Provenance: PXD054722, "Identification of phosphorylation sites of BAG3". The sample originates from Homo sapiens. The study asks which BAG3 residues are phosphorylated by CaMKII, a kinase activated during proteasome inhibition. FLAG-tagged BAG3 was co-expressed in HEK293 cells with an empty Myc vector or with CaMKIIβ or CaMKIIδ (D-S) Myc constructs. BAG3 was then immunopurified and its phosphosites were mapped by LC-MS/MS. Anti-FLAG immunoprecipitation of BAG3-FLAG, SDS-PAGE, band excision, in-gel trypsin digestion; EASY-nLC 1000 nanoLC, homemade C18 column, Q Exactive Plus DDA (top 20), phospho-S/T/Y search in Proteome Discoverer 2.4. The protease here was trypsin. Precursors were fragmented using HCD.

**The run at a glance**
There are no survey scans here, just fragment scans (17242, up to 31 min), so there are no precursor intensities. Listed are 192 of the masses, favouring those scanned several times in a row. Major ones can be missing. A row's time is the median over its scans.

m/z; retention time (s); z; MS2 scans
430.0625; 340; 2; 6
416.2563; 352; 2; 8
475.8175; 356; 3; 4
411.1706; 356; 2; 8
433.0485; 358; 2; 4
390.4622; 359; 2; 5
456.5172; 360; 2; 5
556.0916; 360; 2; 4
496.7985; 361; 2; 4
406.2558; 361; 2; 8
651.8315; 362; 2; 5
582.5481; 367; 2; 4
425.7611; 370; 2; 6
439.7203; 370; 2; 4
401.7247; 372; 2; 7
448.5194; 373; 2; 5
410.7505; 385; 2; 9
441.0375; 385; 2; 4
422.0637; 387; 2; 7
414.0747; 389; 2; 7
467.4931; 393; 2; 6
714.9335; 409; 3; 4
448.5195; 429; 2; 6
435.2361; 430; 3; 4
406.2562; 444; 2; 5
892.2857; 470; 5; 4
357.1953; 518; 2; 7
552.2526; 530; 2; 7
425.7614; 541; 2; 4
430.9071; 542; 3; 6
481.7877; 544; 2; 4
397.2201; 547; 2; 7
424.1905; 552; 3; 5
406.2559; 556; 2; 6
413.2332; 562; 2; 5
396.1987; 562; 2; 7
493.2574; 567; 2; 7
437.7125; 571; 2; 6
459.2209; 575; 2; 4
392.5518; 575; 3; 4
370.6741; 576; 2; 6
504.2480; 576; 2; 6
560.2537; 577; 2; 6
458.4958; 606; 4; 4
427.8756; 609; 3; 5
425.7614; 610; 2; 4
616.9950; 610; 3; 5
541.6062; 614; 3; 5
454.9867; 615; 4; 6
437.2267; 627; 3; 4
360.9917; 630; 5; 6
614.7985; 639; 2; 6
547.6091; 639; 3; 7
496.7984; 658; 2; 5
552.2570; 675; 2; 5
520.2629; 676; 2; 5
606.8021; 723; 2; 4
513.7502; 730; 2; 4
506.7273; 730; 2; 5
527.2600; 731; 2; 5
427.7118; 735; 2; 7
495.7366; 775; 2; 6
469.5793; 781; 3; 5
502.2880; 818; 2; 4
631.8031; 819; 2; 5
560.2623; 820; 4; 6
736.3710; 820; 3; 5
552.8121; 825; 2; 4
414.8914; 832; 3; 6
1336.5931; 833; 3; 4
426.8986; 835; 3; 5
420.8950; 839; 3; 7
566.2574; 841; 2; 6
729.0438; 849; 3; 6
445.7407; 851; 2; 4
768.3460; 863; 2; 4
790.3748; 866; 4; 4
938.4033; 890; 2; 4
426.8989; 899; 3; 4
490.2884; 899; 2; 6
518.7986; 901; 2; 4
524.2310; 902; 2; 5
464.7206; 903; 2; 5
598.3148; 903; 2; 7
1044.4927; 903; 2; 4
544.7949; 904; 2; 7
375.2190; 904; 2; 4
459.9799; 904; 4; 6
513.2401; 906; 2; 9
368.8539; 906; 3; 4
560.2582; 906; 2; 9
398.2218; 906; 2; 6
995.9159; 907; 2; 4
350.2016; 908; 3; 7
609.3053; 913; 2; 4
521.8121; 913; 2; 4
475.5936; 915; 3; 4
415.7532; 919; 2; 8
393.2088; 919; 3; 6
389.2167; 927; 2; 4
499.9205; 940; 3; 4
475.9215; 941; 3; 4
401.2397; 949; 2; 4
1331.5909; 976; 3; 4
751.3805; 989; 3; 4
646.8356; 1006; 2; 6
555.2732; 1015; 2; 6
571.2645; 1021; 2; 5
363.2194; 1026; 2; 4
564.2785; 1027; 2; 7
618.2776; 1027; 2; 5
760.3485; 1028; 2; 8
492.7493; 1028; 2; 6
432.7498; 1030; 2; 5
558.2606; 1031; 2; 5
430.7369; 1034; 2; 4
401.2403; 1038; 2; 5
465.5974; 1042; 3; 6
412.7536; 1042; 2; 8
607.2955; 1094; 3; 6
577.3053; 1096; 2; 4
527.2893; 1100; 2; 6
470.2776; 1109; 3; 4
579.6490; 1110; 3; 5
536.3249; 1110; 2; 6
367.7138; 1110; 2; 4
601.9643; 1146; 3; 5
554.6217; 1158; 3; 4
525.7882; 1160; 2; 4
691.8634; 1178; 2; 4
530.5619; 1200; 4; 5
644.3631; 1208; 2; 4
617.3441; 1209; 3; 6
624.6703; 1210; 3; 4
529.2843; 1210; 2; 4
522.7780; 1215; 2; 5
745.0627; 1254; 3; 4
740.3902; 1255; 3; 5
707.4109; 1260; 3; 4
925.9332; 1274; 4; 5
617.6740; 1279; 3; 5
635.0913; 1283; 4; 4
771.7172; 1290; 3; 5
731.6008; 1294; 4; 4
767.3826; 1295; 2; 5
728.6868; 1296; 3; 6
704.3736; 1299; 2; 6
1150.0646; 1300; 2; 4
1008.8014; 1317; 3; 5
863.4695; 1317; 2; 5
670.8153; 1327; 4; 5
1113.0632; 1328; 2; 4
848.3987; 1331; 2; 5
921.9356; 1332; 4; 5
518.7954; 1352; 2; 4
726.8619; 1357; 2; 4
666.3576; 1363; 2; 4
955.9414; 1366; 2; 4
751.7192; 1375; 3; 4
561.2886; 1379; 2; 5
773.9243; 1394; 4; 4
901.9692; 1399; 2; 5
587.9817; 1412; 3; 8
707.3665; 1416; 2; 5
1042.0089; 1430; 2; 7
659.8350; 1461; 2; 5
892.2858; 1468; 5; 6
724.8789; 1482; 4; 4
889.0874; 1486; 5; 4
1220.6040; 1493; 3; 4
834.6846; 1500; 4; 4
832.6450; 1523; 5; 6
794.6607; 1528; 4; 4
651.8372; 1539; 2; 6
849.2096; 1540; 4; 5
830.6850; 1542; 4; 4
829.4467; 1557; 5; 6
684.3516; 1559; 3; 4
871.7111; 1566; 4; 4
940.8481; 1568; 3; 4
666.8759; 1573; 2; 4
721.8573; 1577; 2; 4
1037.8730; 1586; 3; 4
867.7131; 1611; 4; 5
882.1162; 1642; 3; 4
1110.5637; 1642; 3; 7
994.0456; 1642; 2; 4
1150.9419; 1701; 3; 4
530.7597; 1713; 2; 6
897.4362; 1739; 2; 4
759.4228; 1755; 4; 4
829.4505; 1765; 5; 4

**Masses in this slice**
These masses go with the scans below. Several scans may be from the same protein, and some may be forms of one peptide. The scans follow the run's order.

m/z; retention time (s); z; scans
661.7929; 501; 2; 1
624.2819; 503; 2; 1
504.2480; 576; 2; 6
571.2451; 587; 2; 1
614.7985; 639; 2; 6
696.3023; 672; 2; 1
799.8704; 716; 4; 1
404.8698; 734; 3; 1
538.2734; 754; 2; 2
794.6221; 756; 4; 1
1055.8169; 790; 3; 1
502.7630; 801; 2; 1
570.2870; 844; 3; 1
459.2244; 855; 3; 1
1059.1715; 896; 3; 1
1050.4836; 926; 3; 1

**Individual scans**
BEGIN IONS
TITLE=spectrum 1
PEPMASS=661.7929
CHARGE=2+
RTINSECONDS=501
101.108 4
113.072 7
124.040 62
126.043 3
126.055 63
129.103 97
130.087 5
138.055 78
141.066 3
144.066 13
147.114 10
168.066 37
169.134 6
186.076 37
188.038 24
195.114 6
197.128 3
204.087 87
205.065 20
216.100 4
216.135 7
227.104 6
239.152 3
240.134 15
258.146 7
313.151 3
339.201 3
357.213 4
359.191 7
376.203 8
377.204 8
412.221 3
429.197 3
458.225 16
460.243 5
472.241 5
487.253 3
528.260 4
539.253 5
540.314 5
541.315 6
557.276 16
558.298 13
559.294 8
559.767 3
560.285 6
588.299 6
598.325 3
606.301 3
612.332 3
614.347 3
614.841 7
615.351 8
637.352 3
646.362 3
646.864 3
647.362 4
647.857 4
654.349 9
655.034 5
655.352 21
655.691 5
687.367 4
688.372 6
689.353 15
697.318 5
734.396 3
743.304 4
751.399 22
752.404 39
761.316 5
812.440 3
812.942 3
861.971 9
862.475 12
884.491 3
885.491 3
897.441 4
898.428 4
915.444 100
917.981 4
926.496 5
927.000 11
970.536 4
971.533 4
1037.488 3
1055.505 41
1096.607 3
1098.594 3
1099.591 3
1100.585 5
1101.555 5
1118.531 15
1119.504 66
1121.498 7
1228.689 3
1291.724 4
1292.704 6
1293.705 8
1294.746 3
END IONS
Peak assignments:
147.114 y1
359.191 y3
487.253 y4
588.299 y5
689.353 y6
915.444 y8
458.225 y8²⁺
205.065 b2
761.316 b7
129.103 y1-H2O
130.087 y1-NH3
897.441 y8-H2O
898.428 y8-NH3
141.066 b2-CH4SO
697.318 b7-CH4SO
743.304 b7-H2O
138.055 HexNAc fragment oxonium
144.066 HexNAc fragment oxonium
168.066 HexNAc-2H2O oxonium
186.076 HexNAc-H2O oxonium
204.087 HexNAc oxonium
1119.504 Y0
227.104 int PE
429.197 int PETT
101.108 immonium K
Best match: GM[Oxidation]PETTQPDK with O-linked sugar of composition HexNAc1 (+203.079 Da) (unlocalised) (fairly confident, 90%)

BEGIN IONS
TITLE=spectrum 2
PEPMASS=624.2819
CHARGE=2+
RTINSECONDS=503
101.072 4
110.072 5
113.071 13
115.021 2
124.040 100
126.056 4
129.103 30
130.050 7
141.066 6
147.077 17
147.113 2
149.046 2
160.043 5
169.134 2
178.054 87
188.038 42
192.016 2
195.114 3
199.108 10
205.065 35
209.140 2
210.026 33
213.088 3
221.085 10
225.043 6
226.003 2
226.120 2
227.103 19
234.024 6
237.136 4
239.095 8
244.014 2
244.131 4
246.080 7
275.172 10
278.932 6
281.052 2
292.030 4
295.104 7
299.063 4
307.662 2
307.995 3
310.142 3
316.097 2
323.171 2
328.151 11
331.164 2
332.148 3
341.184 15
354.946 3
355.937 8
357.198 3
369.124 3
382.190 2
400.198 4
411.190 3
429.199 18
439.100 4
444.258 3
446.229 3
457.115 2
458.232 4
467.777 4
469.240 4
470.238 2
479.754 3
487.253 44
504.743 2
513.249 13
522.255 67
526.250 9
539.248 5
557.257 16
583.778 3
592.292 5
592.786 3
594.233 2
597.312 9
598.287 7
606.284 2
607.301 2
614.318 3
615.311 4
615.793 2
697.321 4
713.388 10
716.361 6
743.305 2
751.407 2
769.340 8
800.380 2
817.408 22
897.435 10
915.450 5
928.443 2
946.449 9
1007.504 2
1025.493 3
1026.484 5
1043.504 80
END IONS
Peak assignments:
147.077 y1
275.172 y2
487.253 y4
615.311 y5
716.361 y6
817.408 y7
946.449 y8
1043.504 y9
522.255 y9²⁺
205.065 b2
130.050 y1-NH3
469.240 y4-H2O
598.287 y5-NH3
800.380 y7-NH3
400.198 y7-H2O²⁺
928.443 y8-H2O
1025.493 y9-H2O
1026.484 y9-NH3
513.249 y9-H2O²⁺
141.066 b2-CH4SO
697.321 b7-CH4SO
743.305 b7-H2O
310.142 int PET-H2O
328.151 int PET
331.164 int TTQ
332.148 int ETT
341.184 int PDK
429.199 int PETT
557.257 int PETTQ
101.072 immonium Q
Best match: GM[Oxidation]PETTQPDKQ (confident, 99%)

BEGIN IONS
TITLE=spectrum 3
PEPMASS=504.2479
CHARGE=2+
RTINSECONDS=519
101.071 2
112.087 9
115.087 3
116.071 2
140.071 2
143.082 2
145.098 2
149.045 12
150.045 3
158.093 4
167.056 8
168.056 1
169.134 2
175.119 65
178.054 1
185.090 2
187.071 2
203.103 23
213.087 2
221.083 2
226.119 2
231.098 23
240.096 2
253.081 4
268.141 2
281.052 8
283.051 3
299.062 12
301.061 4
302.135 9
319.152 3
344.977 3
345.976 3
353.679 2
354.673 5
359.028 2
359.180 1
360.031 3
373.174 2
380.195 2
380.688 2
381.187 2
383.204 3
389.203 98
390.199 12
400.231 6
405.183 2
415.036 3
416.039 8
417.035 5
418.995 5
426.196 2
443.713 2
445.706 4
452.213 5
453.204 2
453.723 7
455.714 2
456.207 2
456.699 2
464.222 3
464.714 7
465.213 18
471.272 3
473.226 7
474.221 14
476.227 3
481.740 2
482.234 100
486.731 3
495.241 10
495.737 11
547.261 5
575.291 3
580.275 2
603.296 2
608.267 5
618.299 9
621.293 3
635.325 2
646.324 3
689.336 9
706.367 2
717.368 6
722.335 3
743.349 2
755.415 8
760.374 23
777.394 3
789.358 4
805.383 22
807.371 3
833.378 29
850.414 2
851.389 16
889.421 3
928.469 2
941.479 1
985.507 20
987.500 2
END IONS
Peak assignments: nothing assigned
Best match: unassigned

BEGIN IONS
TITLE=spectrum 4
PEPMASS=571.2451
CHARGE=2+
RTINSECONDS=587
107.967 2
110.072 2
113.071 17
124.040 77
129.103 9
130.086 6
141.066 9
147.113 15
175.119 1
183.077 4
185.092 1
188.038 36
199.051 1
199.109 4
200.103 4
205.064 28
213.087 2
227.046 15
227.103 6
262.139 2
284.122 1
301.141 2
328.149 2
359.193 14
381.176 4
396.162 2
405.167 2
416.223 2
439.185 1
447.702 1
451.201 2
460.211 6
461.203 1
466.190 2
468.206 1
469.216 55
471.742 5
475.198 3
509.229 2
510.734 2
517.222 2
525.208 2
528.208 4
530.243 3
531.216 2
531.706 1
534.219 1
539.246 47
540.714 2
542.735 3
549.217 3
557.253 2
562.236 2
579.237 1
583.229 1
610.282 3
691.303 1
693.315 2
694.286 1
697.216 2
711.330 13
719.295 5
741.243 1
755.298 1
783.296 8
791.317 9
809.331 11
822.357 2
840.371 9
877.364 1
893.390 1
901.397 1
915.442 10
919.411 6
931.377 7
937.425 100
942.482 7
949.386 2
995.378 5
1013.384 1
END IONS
Relative to scan 2, this peptide measures about 106.07 Da lighter. Recurring here: scan 2's b2. Moved by the same mass: scan 2's y4 to 381.176 (y3 here), y5 to 509.229 (y4 here), y6 to 610.282 (y5 here), y7 to 711.330 (y6 here), y8 to 840.371 (y7 here).
Peak assignments:
147.113 y1
284.122 y2
381.176 y3
509.229 y4
610.282 y5
711.330 y6
840.371 y7
937.425 y8
469.216 y8²⁺
542.735 y9²⁺
205.064 b2
995.378 b9
129.103 y1-H2O
130.086 y1-NH3
693.315 y6-H2O
822.357 y7-H2O
919.411 y8-H2O
460.211 y8-H2O²⁺
510.734 y9-CH4SO²⁺
534.219 y9-NH3²⁺
141.066 b2-CH4SO
468.206 b5-CH4SO
931.377 b9-CH4SO
539.246 parent-CH4SO²⁺
562.236 parent-H2O²⁺
199.109 int PE-CO
227.103 int PE
328.149 int PET
Best match: GM[Oxidation]PETTQPDK with a sodium ion in place of a proton (+21.982 Da); the site is not settled (fairly confident, 90%)

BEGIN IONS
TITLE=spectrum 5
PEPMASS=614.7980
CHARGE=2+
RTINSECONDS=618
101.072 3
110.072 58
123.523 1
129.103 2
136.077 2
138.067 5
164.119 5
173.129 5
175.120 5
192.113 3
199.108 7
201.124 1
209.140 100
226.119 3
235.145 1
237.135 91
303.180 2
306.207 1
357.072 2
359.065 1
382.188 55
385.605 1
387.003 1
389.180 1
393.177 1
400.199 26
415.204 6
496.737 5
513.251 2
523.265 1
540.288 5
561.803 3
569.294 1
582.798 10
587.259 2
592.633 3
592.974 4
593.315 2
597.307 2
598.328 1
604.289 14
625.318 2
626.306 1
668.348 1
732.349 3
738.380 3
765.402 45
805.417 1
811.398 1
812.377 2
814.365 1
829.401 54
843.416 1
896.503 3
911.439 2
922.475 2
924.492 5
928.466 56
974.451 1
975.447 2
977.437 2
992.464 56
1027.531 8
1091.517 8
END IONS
Peak assignments:
175.120 y1
303.180 y2
604.289 y5
732.349 y6
829.401 y7
415.204 y7²⁺
992.464 y8
496.737 y8²⁺
237.135 b2
400.199 b3
540.288 y5-CH4SO
587.259 y5-NH3
668.348 y6-CH4SO
765.402 y7-CH4SO
812.377 y7-NH3
928.466 y8-CH4SO
975.447 y8-NH3
1027.531 y9-CH4SO
382.188 b3-H2O
209.140 a2
582.798 parent-CH4SO²⁺
226.119 int PQ
389.180 int YPQ
101.072 immonium Q
110.072 immonium H
136.077 immonium Y
Best match: HVYPQPGM[Oxidation]QR (confident, 98%)

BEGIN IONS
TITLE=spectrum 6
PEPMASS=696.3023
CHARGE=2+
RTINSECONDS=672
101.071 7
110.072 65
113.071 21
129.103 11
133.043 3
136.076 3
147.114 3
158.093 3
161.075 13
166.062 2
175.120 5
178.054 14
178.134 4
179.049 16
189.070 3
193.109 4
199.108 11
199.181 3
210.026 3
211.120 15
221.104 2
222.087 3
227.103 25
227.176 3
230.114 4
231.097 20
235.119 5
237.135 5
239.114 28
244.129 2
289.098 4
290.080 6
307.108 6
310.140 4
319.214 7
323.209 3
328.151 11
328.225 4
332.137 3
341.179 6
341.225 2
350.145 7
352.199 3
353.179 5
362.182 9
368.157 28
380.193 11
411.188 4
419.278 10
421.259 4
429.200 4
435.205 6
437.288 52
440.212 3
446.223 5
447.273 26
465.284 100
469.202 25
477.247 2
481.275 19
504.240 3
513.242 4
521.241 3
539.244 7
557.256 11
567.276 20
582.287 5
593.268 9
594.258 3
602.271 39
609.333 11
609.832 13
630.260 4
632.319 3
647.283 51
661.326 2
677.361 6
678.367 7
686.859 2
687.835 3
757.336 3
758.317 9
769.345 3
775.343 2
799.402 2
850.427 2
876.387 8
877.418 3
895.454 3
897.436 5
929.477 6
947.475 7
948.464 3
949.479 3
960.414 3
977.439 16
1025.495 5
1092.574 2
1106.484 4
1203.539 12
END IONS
Peak assignments:
179.049 y1
307.108 y2
435.205 y3
647.283 y5
775.343 y6
876.387 y7
977.439 y8
1106.484 y9
1203.539 y10
602.271 y10²⁺
189.070 b2
289.098 y2-H2O
290.080 y2-NH3
630.260 y5-NH3
757.336 y6-H2O
758.317 y6-NH3
960.414 y8-NH3
593.268 y10-H2O²⁺
161.075 a2
310.140 int PET-H2O
328.151 int PET
429.200 int PETT
557.256 int PETTQ
101.071 immonium Q
133.043 immonium C(cam)
Best match: GMPETTQPDKQC[Carbamidomethyl] (confident, 99%)

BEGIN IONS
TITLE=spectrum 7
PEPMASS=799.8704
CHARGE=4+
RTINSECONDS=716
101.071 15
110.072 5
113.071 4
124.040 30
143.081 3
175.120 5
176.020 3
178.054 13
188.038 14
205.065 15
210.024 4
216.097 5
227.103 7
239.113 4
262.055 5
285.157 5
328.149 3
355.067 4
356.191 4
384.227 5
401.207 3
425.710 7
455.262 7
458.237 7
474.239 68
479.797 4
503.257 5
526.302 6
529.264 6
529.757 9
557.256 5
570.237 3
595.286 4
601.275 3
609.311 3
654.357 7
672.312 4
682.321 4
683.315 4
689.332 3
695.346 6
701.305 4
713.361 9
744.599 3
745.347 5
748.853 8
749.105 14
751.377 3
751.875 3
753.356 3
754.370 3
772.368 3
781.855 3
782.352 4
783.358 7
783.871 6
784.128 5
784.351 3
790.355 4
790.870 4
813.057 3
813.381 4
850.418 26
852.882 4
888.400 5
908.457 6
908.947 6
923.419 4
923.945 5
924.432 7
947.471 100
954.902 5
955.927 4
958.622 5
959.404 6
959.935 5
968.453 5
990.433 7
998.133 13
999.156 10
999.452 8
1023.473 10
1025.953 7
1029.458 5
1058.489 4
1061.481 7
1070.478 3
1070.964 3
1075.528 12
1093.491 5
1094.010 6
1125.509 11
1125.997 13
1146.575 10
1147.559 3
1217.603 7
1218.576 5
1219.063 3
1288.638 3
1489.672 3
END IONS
Peak assignments:
175.120 y1
401.207 y3
458.237 y4
595.286 y5
682.321 y6
753.356 y7
850.418 y8
425.710 y8²⁺
947.471 y9
474.239 y9²⁺
1075.528 y10
1146.575 y11
1217.603 y12
609.311 y12²⁺
1288.638 y13
751.377 y16²⁺
1218.576 y24²⁺
998.133 y29³⁺
748.853 y29⁴⁺
205.065 b2
954.902 b18²⁺
990.433 b19²⁺
1025.953 b20²⁺
1061.481 b21²⁺
1125.509 b22²⁺
1058.489 y10-NH3
529.264 y10-H2O²⁺
529.757 y10-NH3²⁺
783.871 parent-CH4SO⁴⁺
143.081 int AA
227.103 int PE
285.157 int GQV
328.149 int PET
356.191 int GQVA
557.256 int PETTQ
101.071 immonium Q
110.072 immonium H
749.105 y29⁴⁺+i
751.875 y16²⁺+i
784.128 parent-CH4SO⁴⁺+i
Best match: GM[Oxidation]PETTQPDKQC[Carbamidomethyl]GQVAAAAAAQPPASHGPER, carrying a sodium ion in place of a proton (+21.982 Da) at an undetermined site (fairly confident, 90%)

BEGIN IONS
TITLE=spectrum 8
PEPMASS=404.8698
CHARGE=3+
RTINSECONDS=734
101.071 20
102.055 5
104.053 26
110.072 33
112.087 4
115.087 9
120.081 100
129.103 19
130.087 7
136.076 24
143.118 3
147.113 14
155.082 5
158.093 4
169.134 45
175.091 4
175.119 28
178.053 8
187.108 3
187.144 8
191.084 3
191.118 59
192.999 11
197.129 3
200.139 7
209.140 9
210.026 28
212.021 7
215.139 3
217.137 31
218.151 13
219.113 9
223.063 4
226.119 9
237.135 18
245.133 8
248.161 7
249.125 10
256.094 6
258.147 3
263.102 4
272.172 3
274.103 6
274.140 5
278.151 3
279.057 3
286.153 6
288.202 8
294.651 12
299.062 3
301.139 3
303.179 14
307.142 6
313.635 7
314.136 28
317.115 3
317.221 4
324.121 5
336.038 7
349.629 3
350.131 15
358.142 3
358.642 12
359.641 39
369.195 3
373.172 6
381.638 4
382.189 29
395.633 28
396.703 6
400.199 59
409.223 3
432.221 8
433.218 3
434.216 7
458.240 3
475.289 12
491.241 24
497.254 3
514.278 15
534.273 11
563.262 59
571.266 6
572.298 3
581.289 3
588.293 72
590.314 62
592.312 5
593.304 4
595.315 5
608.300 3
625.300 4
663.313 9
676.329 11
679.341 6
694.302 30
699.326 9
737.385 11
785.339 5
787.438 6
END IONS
Relative to scan 5, the neutral mass is about 15.99 Da lighter. Recurring here: scan 5's b2, b3, y1 and y2. Moved by the same mass: that scan's y5 to 588.293.
Peak assignments:
175.119 y1
303.179 y2
434.216 y3
491.241 y4
588.293 y5
294.651 y5²⁺
237.135 b2
400.199 b3
497.254 b4
158.093 y1-NH3
286.153 y2-NH3
571.266 y5-NH3
699.326 y6-NH3
382.189 b3-H2O
209.140 a2
101.071 immonium Q
104.053 immonium M
110.072 immonium H
112.087 immonium R-NH3
136.076 immonium Y
Best match: HVYPQPGMQR (confident, 99%)

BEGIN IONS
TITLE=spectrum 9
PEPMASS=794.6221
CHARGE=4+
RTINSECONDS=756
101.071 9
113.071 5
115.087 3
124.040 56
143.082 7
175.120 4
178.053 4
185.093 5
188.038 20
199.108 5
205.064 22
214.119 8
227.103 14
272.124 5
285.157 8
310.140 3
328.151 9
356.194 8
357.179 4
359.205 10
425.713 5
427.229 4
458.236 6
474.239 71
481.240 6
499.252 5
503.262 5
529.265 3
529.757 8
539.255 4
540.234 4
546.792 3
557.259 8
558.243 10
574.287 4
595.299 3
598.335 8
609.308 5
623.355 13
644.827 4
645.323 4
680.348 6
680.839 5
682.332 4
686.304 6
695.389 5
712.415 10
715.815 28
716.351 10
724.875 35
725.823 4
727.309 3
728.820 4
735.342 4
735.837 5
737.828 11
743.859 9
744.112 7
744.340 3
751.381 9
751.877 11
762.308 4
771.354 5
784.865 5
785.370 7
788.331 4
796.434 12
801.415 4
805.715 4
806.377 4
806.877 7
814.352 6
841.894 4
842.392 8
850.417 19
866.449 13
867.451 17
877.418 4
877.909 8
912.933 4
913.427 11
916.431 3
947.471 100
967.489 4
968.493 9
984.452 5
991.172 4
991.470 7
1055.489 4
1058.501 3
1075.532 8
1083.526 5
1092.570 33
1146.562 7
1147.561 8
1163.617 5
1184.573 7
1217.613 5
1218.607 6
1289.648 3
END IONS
Peak assignments:
175.120 y1
458.236 y4
595.299 y5
682.332 y6
850.417 y8
425.713 y8²⁺
947.471 y9
474.239 y9²⁺
1075.532 y10
1146.562 y11
1217.613 y12
609.308 y12²⁺
644.827 y13²⁺
680.348 y14²⁺
751.381 y16²⁺
205.064 b2
762.308 b7
788.331 b14²⁺
1058.501 y10-NH3
529.265 y10-H2O²⁺
529.757 y10-NH3²⁺
214.119 int AAA
285.157 int GQV
310.140 int PET-H2O
328.151 int PET
356.194 int GQVA
558.243 int PETTQ[Deamidated]
101.071 immonium Q
645.323 y13²⁺+i
751.877 y16²⁺+i
1147.561 y11+i
1218.607 y12+i
Best match: GM[Oxidation]PETTQ[Deamidated]PDKQC[Carbamidomethyl]GQVAAAAAAQPPASHGPER (tentative, 45%) / GM[Oxidation]PETTQPDKQC[Carbamidomethyl]GQVAAAAAAQPPASHGPER picked at isotope +1 (doubtful, 20%) / GM[Oxidation]PETTQPDKQC[Carbamidomethyl]GQ[Deamidated]VAAAAAAQPPASHGPER (doubtful, 15%) / GM[Oxidation]PETTQPDKQ[Deamidated]C[Carbamidomethyl]GQVAAAAAAQPPASHGPER (doubtful, 10%)

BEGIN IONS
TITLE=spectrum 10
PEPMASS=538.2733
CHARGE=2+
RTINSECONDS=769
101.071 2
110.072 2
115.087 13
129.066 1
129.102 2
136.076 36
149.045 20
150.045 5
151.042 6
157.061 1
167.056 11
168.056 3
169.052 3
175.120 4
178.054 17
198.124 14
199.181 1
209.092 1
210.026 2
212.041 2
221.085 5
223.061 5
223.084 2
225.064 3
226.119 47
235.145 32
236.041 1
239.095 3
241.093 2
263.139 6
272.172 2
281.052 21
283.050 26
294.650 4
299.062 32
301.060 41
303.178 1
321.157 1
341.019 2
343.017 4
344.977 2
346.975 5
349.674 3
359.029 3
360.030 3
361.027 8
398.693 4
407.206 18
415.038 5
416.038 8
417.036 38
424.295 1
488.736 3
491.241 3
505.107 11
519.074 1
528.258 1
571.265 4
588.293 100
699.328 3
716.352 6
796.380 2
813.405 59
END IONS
Against scan 8, this peptide measures about 137.06 Da lighter. The peaks in common include scan 8's y1, y2, y4, y5 and y5²⁺. Shifted by that mass: that scan's b3 to 263.139 (b2 here).
Peak assignments:
175.120 y1
303.178 y2
491.241 y4
588.293 y5
294.650 y5²⁺
716.352 y6
813.405 y7
407.206 y7²⁺
488.736 y8²⁺
263.139 b2
571.265 y5-NH3
699.328 y6-NH3
796.380 y7-NH3
398.693 y7-NH3²⁺
235.145 a2
198.124 int PQ-CO
226.119 int PQ
101.071 immonium Q
136.076 immonium Y
Best match: VYPQPGMQR (confident, 99%)

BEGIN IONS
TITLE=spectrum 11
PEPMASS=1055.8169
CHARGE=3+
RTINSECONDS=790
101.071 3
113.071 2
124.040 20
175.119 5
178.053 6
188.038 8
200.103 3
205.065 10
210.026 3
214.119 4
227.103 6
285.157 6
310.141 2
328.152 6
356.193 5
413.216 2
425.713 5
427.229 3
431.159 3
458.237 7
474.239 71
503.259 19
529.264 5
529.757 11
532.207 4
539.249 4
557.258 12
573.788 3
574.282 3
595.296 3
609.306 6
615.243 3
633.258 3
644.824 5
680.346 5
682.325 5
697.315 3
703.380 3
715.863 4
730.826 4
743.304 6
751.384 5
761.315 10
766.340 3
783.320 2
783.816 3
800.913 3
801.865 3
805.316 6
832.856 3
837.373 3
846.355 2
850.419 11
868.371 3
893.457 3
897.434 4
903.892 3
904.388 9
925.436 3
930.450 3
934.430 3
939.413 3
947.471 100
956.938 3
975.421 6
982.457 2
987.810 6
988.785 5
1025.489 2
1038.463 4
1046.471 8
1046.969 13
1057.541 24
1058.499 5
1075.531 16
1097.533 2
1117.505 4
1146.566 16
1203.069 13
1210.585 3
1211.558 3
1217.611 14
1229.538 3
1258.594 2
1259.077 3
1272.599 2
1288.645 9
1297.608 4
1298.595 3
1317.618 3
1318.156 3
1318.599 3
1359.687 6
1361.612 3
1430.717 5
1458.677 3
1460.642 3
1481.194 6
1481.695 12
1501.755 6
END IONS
Against scan 7, this peptide measures about 31.02 Da lighter. The peaks in common include scan 7's y9, y9²⁺, y10, y11, y12, y12²⁺, y13 and y16²⁺. Shifted by that mass, divided by the ion's charge: scan 7's y24²⁺ to 1203.069.
Peak assignments:
175.119 y1
458.237 y4
595.296 y5
682.325 y6
850.419 y8
425.713 y8²⁺
947.471 y9
474.239 y9²⁺
1075.531 y10
1146.566 y11
573.788 y11²⁺
1217.611 y12
609.306 y12²⁺
1288.645 y13
644.824 y13²⁺
1359.687 y14
680.346 y14²⁺
1430.717 y15
715.863 y15²⁺
1501.755 y16
751.384 y16²⁺
800.913 y17²⁺
893.457 y19²⁺
1203.069 y24²⁺
1317.618 y26²⁺
1481.194 y29²⁺
205.065 b2
431.159 b4
532.207 b5
633.258 b6
761.315 b7
1229.538 b11
783.320 b14²⁺
832.856 b15²⁺
868.371 b16²⁺
903.892 b17²⁺
939.413 b18²⁺
930.450 y9-NH3
1058.499 y10-NH3
529.264 y10-H2O²⁺
529.757 y10-NH3²⁺
1258.594 y25-NH3²⁺
615.243 b6-H2O
697.315 b7-CH4SO
743.304 b7-H2O
200.103 int AQ
214.119 int AAA
227.103 int PE
285.157 int GQV
310.141 int PET-H2O
328.152 int PET
356.193 int GQVA
557.258 int PETTQ
101.071 immonium Q
783.816 b14²⁺+i
1481.695 y29²⁺+i
Best match: GM[Oxidation]PETTQPDKQC[Trioxidation]GQVAAAAAAQPPASHGPER (fairly confident, 85%)

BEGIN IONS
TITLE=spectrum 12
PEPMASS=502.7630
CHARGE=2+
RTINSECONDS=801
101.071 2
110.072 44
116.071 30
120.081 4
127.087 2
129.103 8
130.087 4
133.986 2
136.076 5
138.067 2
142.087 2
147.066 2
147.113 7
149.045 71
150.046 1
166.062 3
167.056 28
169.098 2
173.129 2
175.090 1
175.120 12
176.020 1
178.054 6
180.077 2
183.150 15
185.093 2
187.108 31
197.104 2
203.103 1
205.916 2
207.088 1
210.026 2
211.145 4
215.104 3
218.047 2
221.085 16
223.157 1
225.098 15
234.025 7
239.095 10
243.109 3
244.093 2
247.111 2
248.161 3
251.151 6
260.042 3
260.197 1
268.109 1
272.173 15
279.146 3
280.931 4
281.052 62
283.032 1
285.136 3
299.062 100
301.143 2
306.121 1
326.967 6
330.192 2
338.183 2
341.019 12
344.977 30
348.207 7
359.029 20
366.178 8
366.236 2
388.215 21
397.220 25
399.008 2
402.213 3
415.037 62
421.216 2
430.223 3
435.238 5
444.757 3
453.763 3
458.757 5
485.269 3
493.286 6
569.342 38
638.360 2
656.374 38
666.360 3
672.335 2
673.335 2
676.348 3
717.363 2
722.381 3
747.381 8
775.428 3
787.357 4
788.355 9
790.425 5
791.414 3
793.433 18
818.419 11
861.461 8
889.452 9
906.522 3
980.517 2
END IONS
Peak assignments:
116.071 y1
187.108 y2
676.348 b6
747.381 b7
818.419 b8
889.452 b9
169.098 y2-H2O
790.425 a8
861.461 a9
120.081 immonium F
Best match: FRTEAAAAAP (tentative, 40%)

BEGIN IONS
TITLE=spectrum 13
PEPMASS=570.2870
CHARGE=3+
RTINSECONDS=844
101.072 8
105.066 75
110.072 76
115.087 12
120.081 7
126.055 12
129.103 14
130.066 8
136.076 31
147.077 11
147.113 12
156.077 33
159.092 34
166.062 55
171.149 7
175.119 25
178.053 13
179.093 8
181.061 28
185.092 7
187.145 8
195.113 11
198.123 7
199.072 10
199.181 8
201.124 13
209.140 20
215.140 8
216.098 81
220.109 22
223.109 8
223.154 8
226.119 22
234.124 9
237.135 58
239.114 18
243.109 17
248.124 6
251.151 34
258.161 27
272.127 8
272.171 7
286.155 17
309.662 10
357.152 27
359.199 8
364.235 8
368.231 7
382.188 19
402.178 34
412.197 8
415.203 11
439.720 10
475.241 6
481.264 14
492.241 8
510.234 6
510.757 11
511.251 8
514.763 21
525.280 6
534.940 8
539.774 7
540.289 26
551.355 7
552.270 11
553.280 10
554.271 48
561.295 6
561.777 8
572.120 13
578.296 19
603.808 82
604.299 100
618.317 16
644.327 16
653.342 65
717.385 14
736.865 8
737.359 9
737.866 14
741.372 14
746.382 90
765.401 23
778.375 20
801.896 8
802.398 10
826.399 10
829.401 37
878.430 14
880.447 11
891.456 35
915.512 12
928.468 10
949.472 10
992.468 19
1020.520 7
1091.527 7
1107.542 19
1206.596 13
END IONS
Compared with scan 5, this peptide measures about 480.26 Da heavier. Recurring here: scan 5's y1, y5, y7, y7²⁺ and y8. Moved by the same mass, divided by the ion's charge: scan 5's b2 to 717.385 (b6 here), b3 to 880.447 (b7 here), y8²⁺ to 736.865 (y12²⁺ here).
Peak assignments:
175.119 y1
604.299 y5
829.401 y7
415.203 y7²⁺
992.468 y8
1091.527 y9
736.865 y12²⁺
237.135 b2
481.264 b4
618.317 b5
309.662 b5²⁺
717.385 b6
359.199 b6²⁺
880.447 b7
553.280 b9²⁺
286.155 y2-NH3
540.289 y5-CH4SO
765.401 y7-CH4SO
928.468 y8-CH4SO
209.140 a2
382.188 int HPF
741.372 int PFHVYP
101.072 immonium Q
110.072 immonium H
120.081 immonium F
136.076 immonium Y
Best match: VHPFHVYPQPGM[Oxidation]QR (fairly confident, 95%)

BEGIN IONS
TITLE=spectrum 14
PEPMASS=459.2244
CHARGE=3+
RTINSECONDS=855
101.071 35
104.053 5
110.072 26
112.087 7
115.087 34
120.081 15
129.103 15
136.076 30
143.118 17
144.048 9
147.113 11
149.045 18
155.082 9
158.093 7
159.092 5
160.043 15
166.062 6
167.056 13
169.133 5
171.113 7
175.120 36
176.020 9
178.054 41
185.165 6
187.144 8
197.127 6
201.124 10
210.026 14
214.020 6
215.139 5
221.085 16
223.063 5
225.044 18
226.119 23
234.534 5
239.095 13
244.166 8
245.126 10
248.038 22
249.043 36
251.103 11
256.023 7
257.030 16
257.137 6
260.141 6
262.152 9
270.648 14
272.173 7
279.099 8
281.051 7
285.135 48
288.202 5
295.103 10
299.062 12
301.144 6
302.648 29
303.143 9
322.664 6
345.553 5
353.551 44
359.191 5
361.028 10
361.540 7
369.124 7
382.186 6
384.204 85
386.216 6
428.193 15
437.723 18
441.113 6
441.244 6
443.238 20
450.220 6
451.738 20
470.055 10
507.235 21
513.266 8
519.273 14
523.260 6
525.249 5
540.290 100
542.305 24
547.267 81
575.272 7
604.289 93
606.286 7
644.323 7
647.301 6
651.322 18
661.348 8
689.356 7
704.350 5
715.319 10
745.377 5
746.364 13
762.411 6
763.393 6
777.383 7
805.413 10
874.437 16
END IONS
Compared with scan 5, the neutral mass is about 147.07 Da heavier. Recurring here: that scan's y1 and y5. Shifted by that mass: that scan's b2 to 384.204 (b3 here), b3 to 547.267 (b4 here).
Peak assignments:
175.120 y1
507.235 y4
604.289 y5
302.648 y5²⁺
285.135 b2
384.204 b3
547.267 b4
644.323 b5
322.664 b5²⁺
158.093 y1-NH3
386.216 y3-CH4SO
443.238 y4-CH4SO
540.290 y5-CH4SO
270.648 y5-CH4SO²⁺
715.319 y6-NH3
606.286 y10-NH3²⁺
257.137 a2
519.273 a4
101.071 immonium Q
104.053 immonium M
110.072 immonium H
112.087 immonium R-NH3
120.081 immonium F
136.076 immonium Y
Best match: FHVYPQPGM[Oxidation]QR (confident, 99%)

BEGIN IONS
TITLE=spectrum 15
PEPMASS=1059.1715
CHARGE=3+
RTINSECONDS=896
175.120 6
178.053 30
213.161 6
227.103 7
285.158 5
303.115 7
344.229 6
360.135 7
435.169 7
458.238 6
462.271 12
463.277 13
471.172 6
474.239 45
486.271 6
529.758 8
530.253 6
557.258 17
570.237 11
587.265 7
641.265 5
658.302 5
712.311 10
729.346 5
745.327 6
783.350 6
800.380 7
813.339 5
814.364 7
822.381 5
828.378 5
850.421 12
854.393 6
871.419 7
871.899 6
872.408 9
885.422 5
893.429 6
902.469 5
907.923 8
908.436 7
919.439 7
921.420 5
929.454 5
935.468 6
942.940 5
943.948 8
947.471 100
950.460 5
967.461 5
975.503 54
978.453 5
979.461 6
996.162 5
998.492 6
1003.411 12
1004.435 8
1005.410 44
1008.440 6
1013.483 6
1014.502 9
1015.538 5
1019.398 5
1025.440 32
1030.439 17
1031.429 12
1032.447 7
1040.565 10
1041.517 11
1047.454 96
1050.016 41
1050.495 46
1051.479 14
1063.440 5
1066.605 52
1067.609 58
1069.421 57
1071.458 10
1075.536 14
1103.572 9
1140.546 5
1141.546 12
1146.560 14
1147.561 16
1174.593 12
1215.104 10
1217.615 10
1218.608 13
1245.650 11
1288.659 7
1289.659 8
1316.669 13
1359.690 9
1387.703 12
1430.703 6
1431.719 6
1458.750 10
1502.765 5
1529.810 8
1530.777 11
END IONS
Peak assignments:
175.120 y1
458.238 y4
850.421 y8
947.471 y9
474.239 y9²⁺
1075.536 y10
1146.560 y11
1217.615 y12
1288.659 y13
1359.690 y14
1430.703 y15
979.461 b19²⁺
1050.495 b21²⁺
929.454 y9-H2O
529.758 y10-NH3²⁺
828.378 b15-H2O²⁺
285.158 int GQV
557.258 int PETTQ
1147.561 y11+i
1218.608 y12+i
1289.659 y13+i
Best match: GM[Oxidation]PETTQPDKQC[Carbamidomethyl]GQVAAAAAAQPPASHGPER picked at isotope +1 (fairly confident, 85%)

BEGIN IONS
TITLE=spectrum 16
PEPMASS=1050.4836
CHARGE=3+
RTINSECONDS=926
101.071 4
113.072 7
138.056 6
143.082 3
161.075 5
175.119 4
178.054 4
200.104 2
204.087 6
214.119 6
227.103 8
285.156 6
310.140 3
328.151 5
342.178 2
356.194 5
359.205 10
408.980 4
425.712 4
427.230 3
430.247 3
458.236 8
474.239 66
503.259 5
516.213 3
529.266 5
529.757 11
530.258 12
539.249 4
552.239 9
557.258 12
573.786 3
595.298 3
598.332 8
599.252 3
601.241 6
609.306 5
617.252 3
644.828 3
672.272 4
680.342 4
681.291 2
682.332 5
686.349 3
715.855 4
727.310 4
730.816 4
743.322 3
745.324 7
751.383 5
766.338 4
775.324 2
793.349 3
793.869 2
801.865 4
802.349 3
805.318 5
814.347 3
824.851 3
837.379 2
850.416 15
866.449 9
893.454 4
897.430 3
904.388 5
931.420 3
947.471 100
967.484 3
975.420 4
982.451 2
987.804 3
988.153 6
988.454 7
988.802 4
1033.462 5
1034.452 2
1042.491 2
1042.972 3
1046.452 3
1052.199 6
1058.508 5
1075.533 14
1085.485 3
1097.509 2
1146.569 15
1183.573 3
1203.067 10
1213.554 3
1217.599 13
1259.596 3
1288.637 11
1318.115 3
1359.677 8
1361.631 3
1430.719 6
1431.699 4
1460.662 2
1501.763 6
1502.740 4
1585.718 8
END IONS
Relative to scan 11, this peptide measures about 16.00 Da lighter. Shared peaks include that scan's y14, y14²⁺, y15, y15²⁺, y16, y16²⁺, y19²⁺ and y24²⁺. Shifted by that mass, divided by the ion's charge: scan 11's b5 to 516.213, b6 to 617.252, b7 to 745.324, b11 to 1213.554, b14²⁺ to 775.324.
Peak assignments:
175.119 y1
458.236 y4
595.298 y5
682.332 y6
850.416 y8
425.712 y8²⁺
947.471 y9
474.239 y9²⁺
1075.533 y10
1146.569 y11
573.786 y11²⁺
1217.599 y12
609.306 y12²⁺
1288.637 y13
644.828 y13²⁺
1359.677 y14
680.342 y14²⁺
1430.719 y15
715.855 y15²⁺
1501.763 y16
751.383 y16²⁺
893.454 y19²⁺
1203.067 y24²⁺
987.804 y29³⁺
516.213 b5
617.252 b6
745.324 b7
1085.485 b10
1213.554 b11
775.324 b14²⁺
824.851 b15²⁺
931.420 b18²⁺
1058.508 y10-NH3
529.266 y10-H2O²⁺
529.757 y10-NH3²⁺
599.252 b6-H2O
727.310 b7-H2O
161.075 a2
143.082 int AA
200.104 int AQ
214.119 int AAA
227.103 int PE
285.156 int GQV
310.140 int PET-H2O
328.151 int PET
342.178 int AAAQ
356.194 int GQVA
557.258 int PETTQ
101.071 immonium Q
530.258 y10-NH3²⁺+i
Best match: GMPETTQPDKQC[Trioxidation]GQVAAAAAAQPPASHGPER (fairly confident, 90%)

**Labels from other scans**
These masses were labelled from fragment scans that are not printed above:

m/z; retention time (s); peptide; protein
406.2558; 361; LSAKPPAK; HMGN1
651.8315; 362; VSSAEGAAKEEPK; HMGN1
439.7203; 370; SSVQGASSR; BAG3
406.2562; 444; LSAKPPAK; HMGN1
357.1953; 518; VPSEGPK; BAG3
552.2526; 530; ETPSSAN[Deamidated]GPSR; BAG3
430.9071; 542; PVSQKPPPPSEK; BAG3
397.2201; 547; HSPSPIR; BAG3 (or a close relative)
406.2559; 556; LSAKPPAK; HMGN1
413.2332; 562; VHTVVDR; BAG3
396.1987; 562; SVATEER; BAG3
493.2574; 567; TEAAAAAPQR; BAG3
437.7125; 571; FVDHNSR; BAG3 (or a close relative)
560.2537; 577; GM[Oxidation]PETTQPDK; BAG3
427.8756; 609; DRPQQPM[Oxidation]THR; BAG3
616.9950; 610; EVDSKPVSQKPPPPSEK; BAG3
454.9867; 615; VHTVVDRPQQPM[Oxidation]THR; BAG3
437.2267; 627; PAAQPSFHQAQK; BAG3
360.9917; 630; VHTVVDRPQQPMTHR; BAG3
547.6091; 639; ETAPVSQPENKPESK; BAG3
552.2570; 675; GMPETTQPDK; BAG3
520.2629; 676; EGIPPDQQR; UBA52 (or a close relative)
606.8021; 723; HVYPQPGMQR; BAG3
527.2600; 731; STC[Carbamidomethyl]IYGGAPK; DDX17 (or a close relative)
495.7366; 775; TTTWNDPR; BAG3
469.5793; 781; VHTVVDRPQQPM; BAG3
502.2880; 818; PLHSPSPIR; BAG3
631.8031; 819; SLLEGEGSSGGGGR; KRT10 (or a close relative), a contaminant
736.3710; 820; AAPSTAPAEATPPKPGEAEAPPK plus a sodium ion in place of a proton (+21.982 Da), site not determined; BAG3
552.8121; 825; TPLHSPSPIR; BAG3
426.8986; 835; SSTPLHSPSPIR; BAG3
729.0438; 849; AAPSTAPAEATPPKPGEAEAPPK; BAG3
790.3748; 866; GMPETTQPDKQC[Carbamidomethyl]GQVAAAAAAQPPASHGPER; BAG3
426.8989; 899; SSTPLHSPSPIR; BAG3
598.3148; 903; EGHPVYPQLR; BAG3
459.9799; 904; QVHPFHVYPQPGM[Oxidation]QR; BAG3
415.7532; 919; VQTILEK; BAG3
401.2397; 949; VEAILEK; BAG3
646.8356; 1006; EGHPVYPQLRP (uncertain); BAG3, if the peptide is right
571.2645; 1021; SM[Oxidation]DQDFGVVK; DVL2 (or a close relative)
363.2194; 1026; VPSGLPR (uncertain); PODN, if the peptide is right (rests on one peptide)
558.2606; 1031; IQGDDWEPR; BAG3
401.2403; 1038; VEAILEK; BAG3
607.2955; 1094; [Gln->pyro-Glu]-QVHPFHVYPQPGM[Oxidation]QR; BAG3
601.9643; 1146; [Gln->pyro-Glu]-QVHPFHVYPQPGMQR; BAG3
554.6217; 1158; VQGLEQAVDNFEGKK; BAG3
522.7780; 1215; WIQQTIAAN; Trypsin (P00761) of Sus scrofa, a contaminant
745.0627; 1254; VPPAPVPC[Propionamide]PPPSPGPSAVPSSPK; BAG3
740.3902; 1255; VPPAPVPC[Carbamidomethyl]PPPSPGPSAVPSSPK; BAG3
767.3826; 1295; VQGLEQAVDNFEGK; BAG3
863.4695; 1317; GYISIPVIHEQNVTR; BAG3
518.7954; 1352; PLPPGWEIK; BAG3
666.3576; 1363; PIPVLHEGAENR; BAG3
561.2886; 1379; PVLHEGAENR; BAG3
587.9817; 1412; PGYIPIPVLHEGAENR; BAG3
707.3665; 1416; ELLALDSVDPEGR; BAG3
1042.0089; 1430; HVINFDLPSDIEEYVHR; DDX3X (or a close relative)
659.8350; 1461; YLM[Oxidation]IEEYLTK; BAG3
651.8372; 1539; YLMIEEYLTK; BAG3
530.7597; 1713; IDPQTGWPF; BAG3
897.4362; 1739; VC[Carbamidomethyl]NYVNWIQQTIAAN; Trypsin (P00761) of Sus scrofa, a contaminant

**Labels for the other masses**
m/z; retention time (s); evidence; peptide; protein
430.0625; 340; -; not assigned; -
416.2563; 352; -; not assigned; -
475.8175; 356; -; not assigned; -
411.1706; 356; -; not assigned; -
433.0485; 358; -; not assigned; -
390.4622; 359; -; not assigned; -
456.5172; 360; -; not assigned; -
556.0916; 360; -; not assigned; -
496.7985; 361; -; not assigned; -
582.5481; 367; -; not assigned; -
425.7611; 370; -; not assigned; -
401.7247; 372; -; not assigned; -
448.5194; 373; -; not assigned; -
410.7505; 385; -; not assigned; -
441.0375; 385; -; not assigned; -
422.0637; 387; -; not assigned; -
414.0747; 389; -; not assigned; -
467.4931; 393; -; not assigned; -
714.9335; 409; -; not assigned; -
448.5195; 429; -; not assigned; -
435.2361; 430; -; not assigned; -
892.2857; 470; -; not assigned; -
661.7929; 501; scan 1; GM[Oxidation]PETTQPDK, carrying O-linked sugar of composition HexNAc1 (+203.079 Da) at an undetermined site; BAG3
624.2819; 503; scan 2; GM[Oxidation]PETTQPDKQ; BAG3
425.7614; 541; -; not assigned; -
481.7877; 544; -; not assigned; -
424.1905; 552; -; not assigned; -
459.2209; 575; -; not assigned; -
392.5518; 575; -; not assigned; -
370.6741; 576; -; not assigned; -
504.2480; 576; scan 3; not assigned; -
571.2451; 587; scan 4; GM[Oxidation]PETTQPDK plus a sodium ion in place of a proton (+21.982 Da), site not determined; BAG3
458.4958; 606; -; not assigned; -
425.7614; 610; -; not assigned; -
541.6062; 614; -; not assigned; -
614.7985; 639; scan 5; HVYPQPGM[Oxidation]QR; BAG3
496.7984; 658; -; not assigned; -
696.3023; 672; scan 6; GMPETTQPDKQC[Carbamidomethyl]; BAG3
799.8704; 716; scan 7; GM[Oxidation]PETTQPDKQC[Carbamidomethyl]GQVAAAAAAQPPASHGPER with a sodium ion in place of a proton (+21.982 Da); the site is not settled; BAG3
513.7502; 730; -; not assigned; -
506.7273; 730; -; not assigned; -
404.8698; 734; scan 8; HVYPQPGMQR; BAG3
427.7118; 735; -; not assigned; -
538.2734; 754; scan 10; VYPQPGMQR; BAG3
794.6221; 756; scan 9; GM[Oxidation]PETTQ[Deamidated]PDKQC[Carbamidomethyl]GQVAAAAAAQPPASHGPER (modification uncertain); BAG3
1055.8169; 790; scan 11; GM[Oxidation]PETTQPDKQC[Trioxidation]GQVAAAAAAQPPASHGPER; BAG3
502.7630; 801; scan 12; FRTEAAAAAP (only a guess); BAG3, if the peptide is right
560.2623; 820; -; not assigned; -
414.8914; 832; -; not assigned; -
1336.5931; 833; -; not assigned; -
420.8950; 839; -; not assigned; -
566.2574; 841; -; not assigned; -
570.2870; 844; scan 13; VHPFHVYPQPGM[Oxidation]QR; BAG3
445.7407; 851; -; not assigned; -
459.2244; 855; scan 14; FHVYPQPGM[Oxidation]QR; BAG3
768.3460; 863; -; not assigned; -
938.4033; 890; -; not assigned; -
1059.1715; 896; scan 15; GM[Oxidation]PETTQPDKQC[Carbamidomethyl]GQVAAAAAAQPPASHGPER picked at isotope +1; BAG3
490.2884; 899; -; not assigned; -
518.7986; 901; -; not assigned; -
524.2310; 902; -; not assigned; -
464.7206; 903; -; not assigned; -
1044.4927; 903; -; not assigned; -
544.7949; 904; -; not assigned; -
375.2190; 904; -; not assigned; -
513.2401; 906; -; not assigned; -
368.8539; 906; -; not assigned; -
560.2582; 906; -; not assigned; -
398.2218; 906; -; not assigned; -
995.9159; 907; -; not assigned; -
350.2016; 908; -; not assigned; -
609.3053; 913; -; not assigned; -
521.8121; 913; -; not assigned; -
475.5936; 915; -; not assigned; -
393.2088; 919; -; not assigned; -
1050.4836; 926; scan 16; GMPETTQPDKQC[Trioxidation]GQVAAAAAAQPPASHGPER; BAG3
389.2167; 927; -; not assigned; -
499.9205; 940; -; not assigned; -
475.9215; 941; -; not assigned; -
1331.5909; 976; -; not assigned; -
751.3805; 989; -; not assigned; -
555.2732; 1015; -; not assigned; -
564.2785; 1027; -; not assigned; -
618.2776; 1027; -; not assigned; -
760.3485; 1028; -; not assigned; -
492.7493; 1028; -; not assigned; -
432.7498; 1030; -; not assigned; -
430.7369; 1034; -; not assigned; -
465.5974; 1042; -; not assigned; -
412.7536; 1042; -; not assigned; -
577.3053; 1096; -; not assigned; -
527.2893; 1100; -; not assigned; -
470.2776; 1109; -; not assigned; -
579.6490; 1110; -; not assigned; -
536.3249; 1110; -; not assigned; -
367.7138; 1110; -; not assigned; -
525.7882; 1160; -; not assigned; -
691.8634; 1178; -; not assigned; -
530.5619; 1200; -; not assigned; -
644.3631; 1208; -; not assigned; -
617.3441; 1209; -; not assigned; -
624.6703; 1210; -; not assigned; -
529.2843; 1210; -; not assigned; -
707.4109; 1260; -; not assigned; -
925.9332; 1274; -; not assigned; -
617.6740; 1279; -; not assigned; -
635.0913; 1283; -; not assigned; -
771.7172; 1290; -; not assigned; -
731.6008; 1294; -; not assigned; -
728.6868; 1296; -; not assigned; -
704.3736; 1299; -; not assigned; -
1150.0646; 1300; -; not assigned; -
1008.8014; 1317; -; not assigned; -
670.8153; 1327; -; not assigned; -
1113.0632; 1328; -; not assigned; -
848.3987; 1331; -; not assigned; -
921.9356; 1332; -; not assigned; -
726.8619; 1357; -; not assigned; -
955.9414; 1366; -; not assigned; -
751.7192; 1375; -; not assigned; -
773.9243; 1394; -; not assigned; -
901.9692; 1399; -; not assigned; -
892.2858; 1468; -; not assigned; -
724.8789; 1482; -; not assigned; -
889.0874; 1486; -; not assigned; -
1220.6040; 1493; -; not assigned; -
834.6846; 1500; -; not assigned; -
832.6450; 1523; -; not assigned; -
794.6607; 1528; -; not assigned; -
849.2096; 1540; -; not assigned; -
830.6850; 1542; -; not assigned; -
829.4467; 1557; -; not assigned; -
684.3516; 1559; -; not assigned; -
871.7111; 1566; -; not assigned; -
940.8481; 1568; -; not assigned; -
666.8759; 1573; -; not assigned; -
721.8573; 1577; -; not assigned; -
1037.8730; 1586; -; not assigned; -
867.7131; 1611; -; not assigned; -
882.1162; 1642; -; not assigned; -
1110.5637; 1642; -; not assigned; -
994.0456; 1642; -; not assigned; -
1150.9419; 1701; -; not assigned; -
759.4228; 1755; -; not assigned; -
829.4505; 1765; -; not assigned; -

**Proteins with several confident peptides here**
- Scans 1, 2, 4, 5, 6, 7, 8, 9, 10, 11, 13, 14, 15 and 16: 8 peptides of BAG family molecular chaperone regulator 3 (BAG3, O95817). These scans cover residues 108-121 and 140-170 of its 575 residues. Scan 12 may belong here too.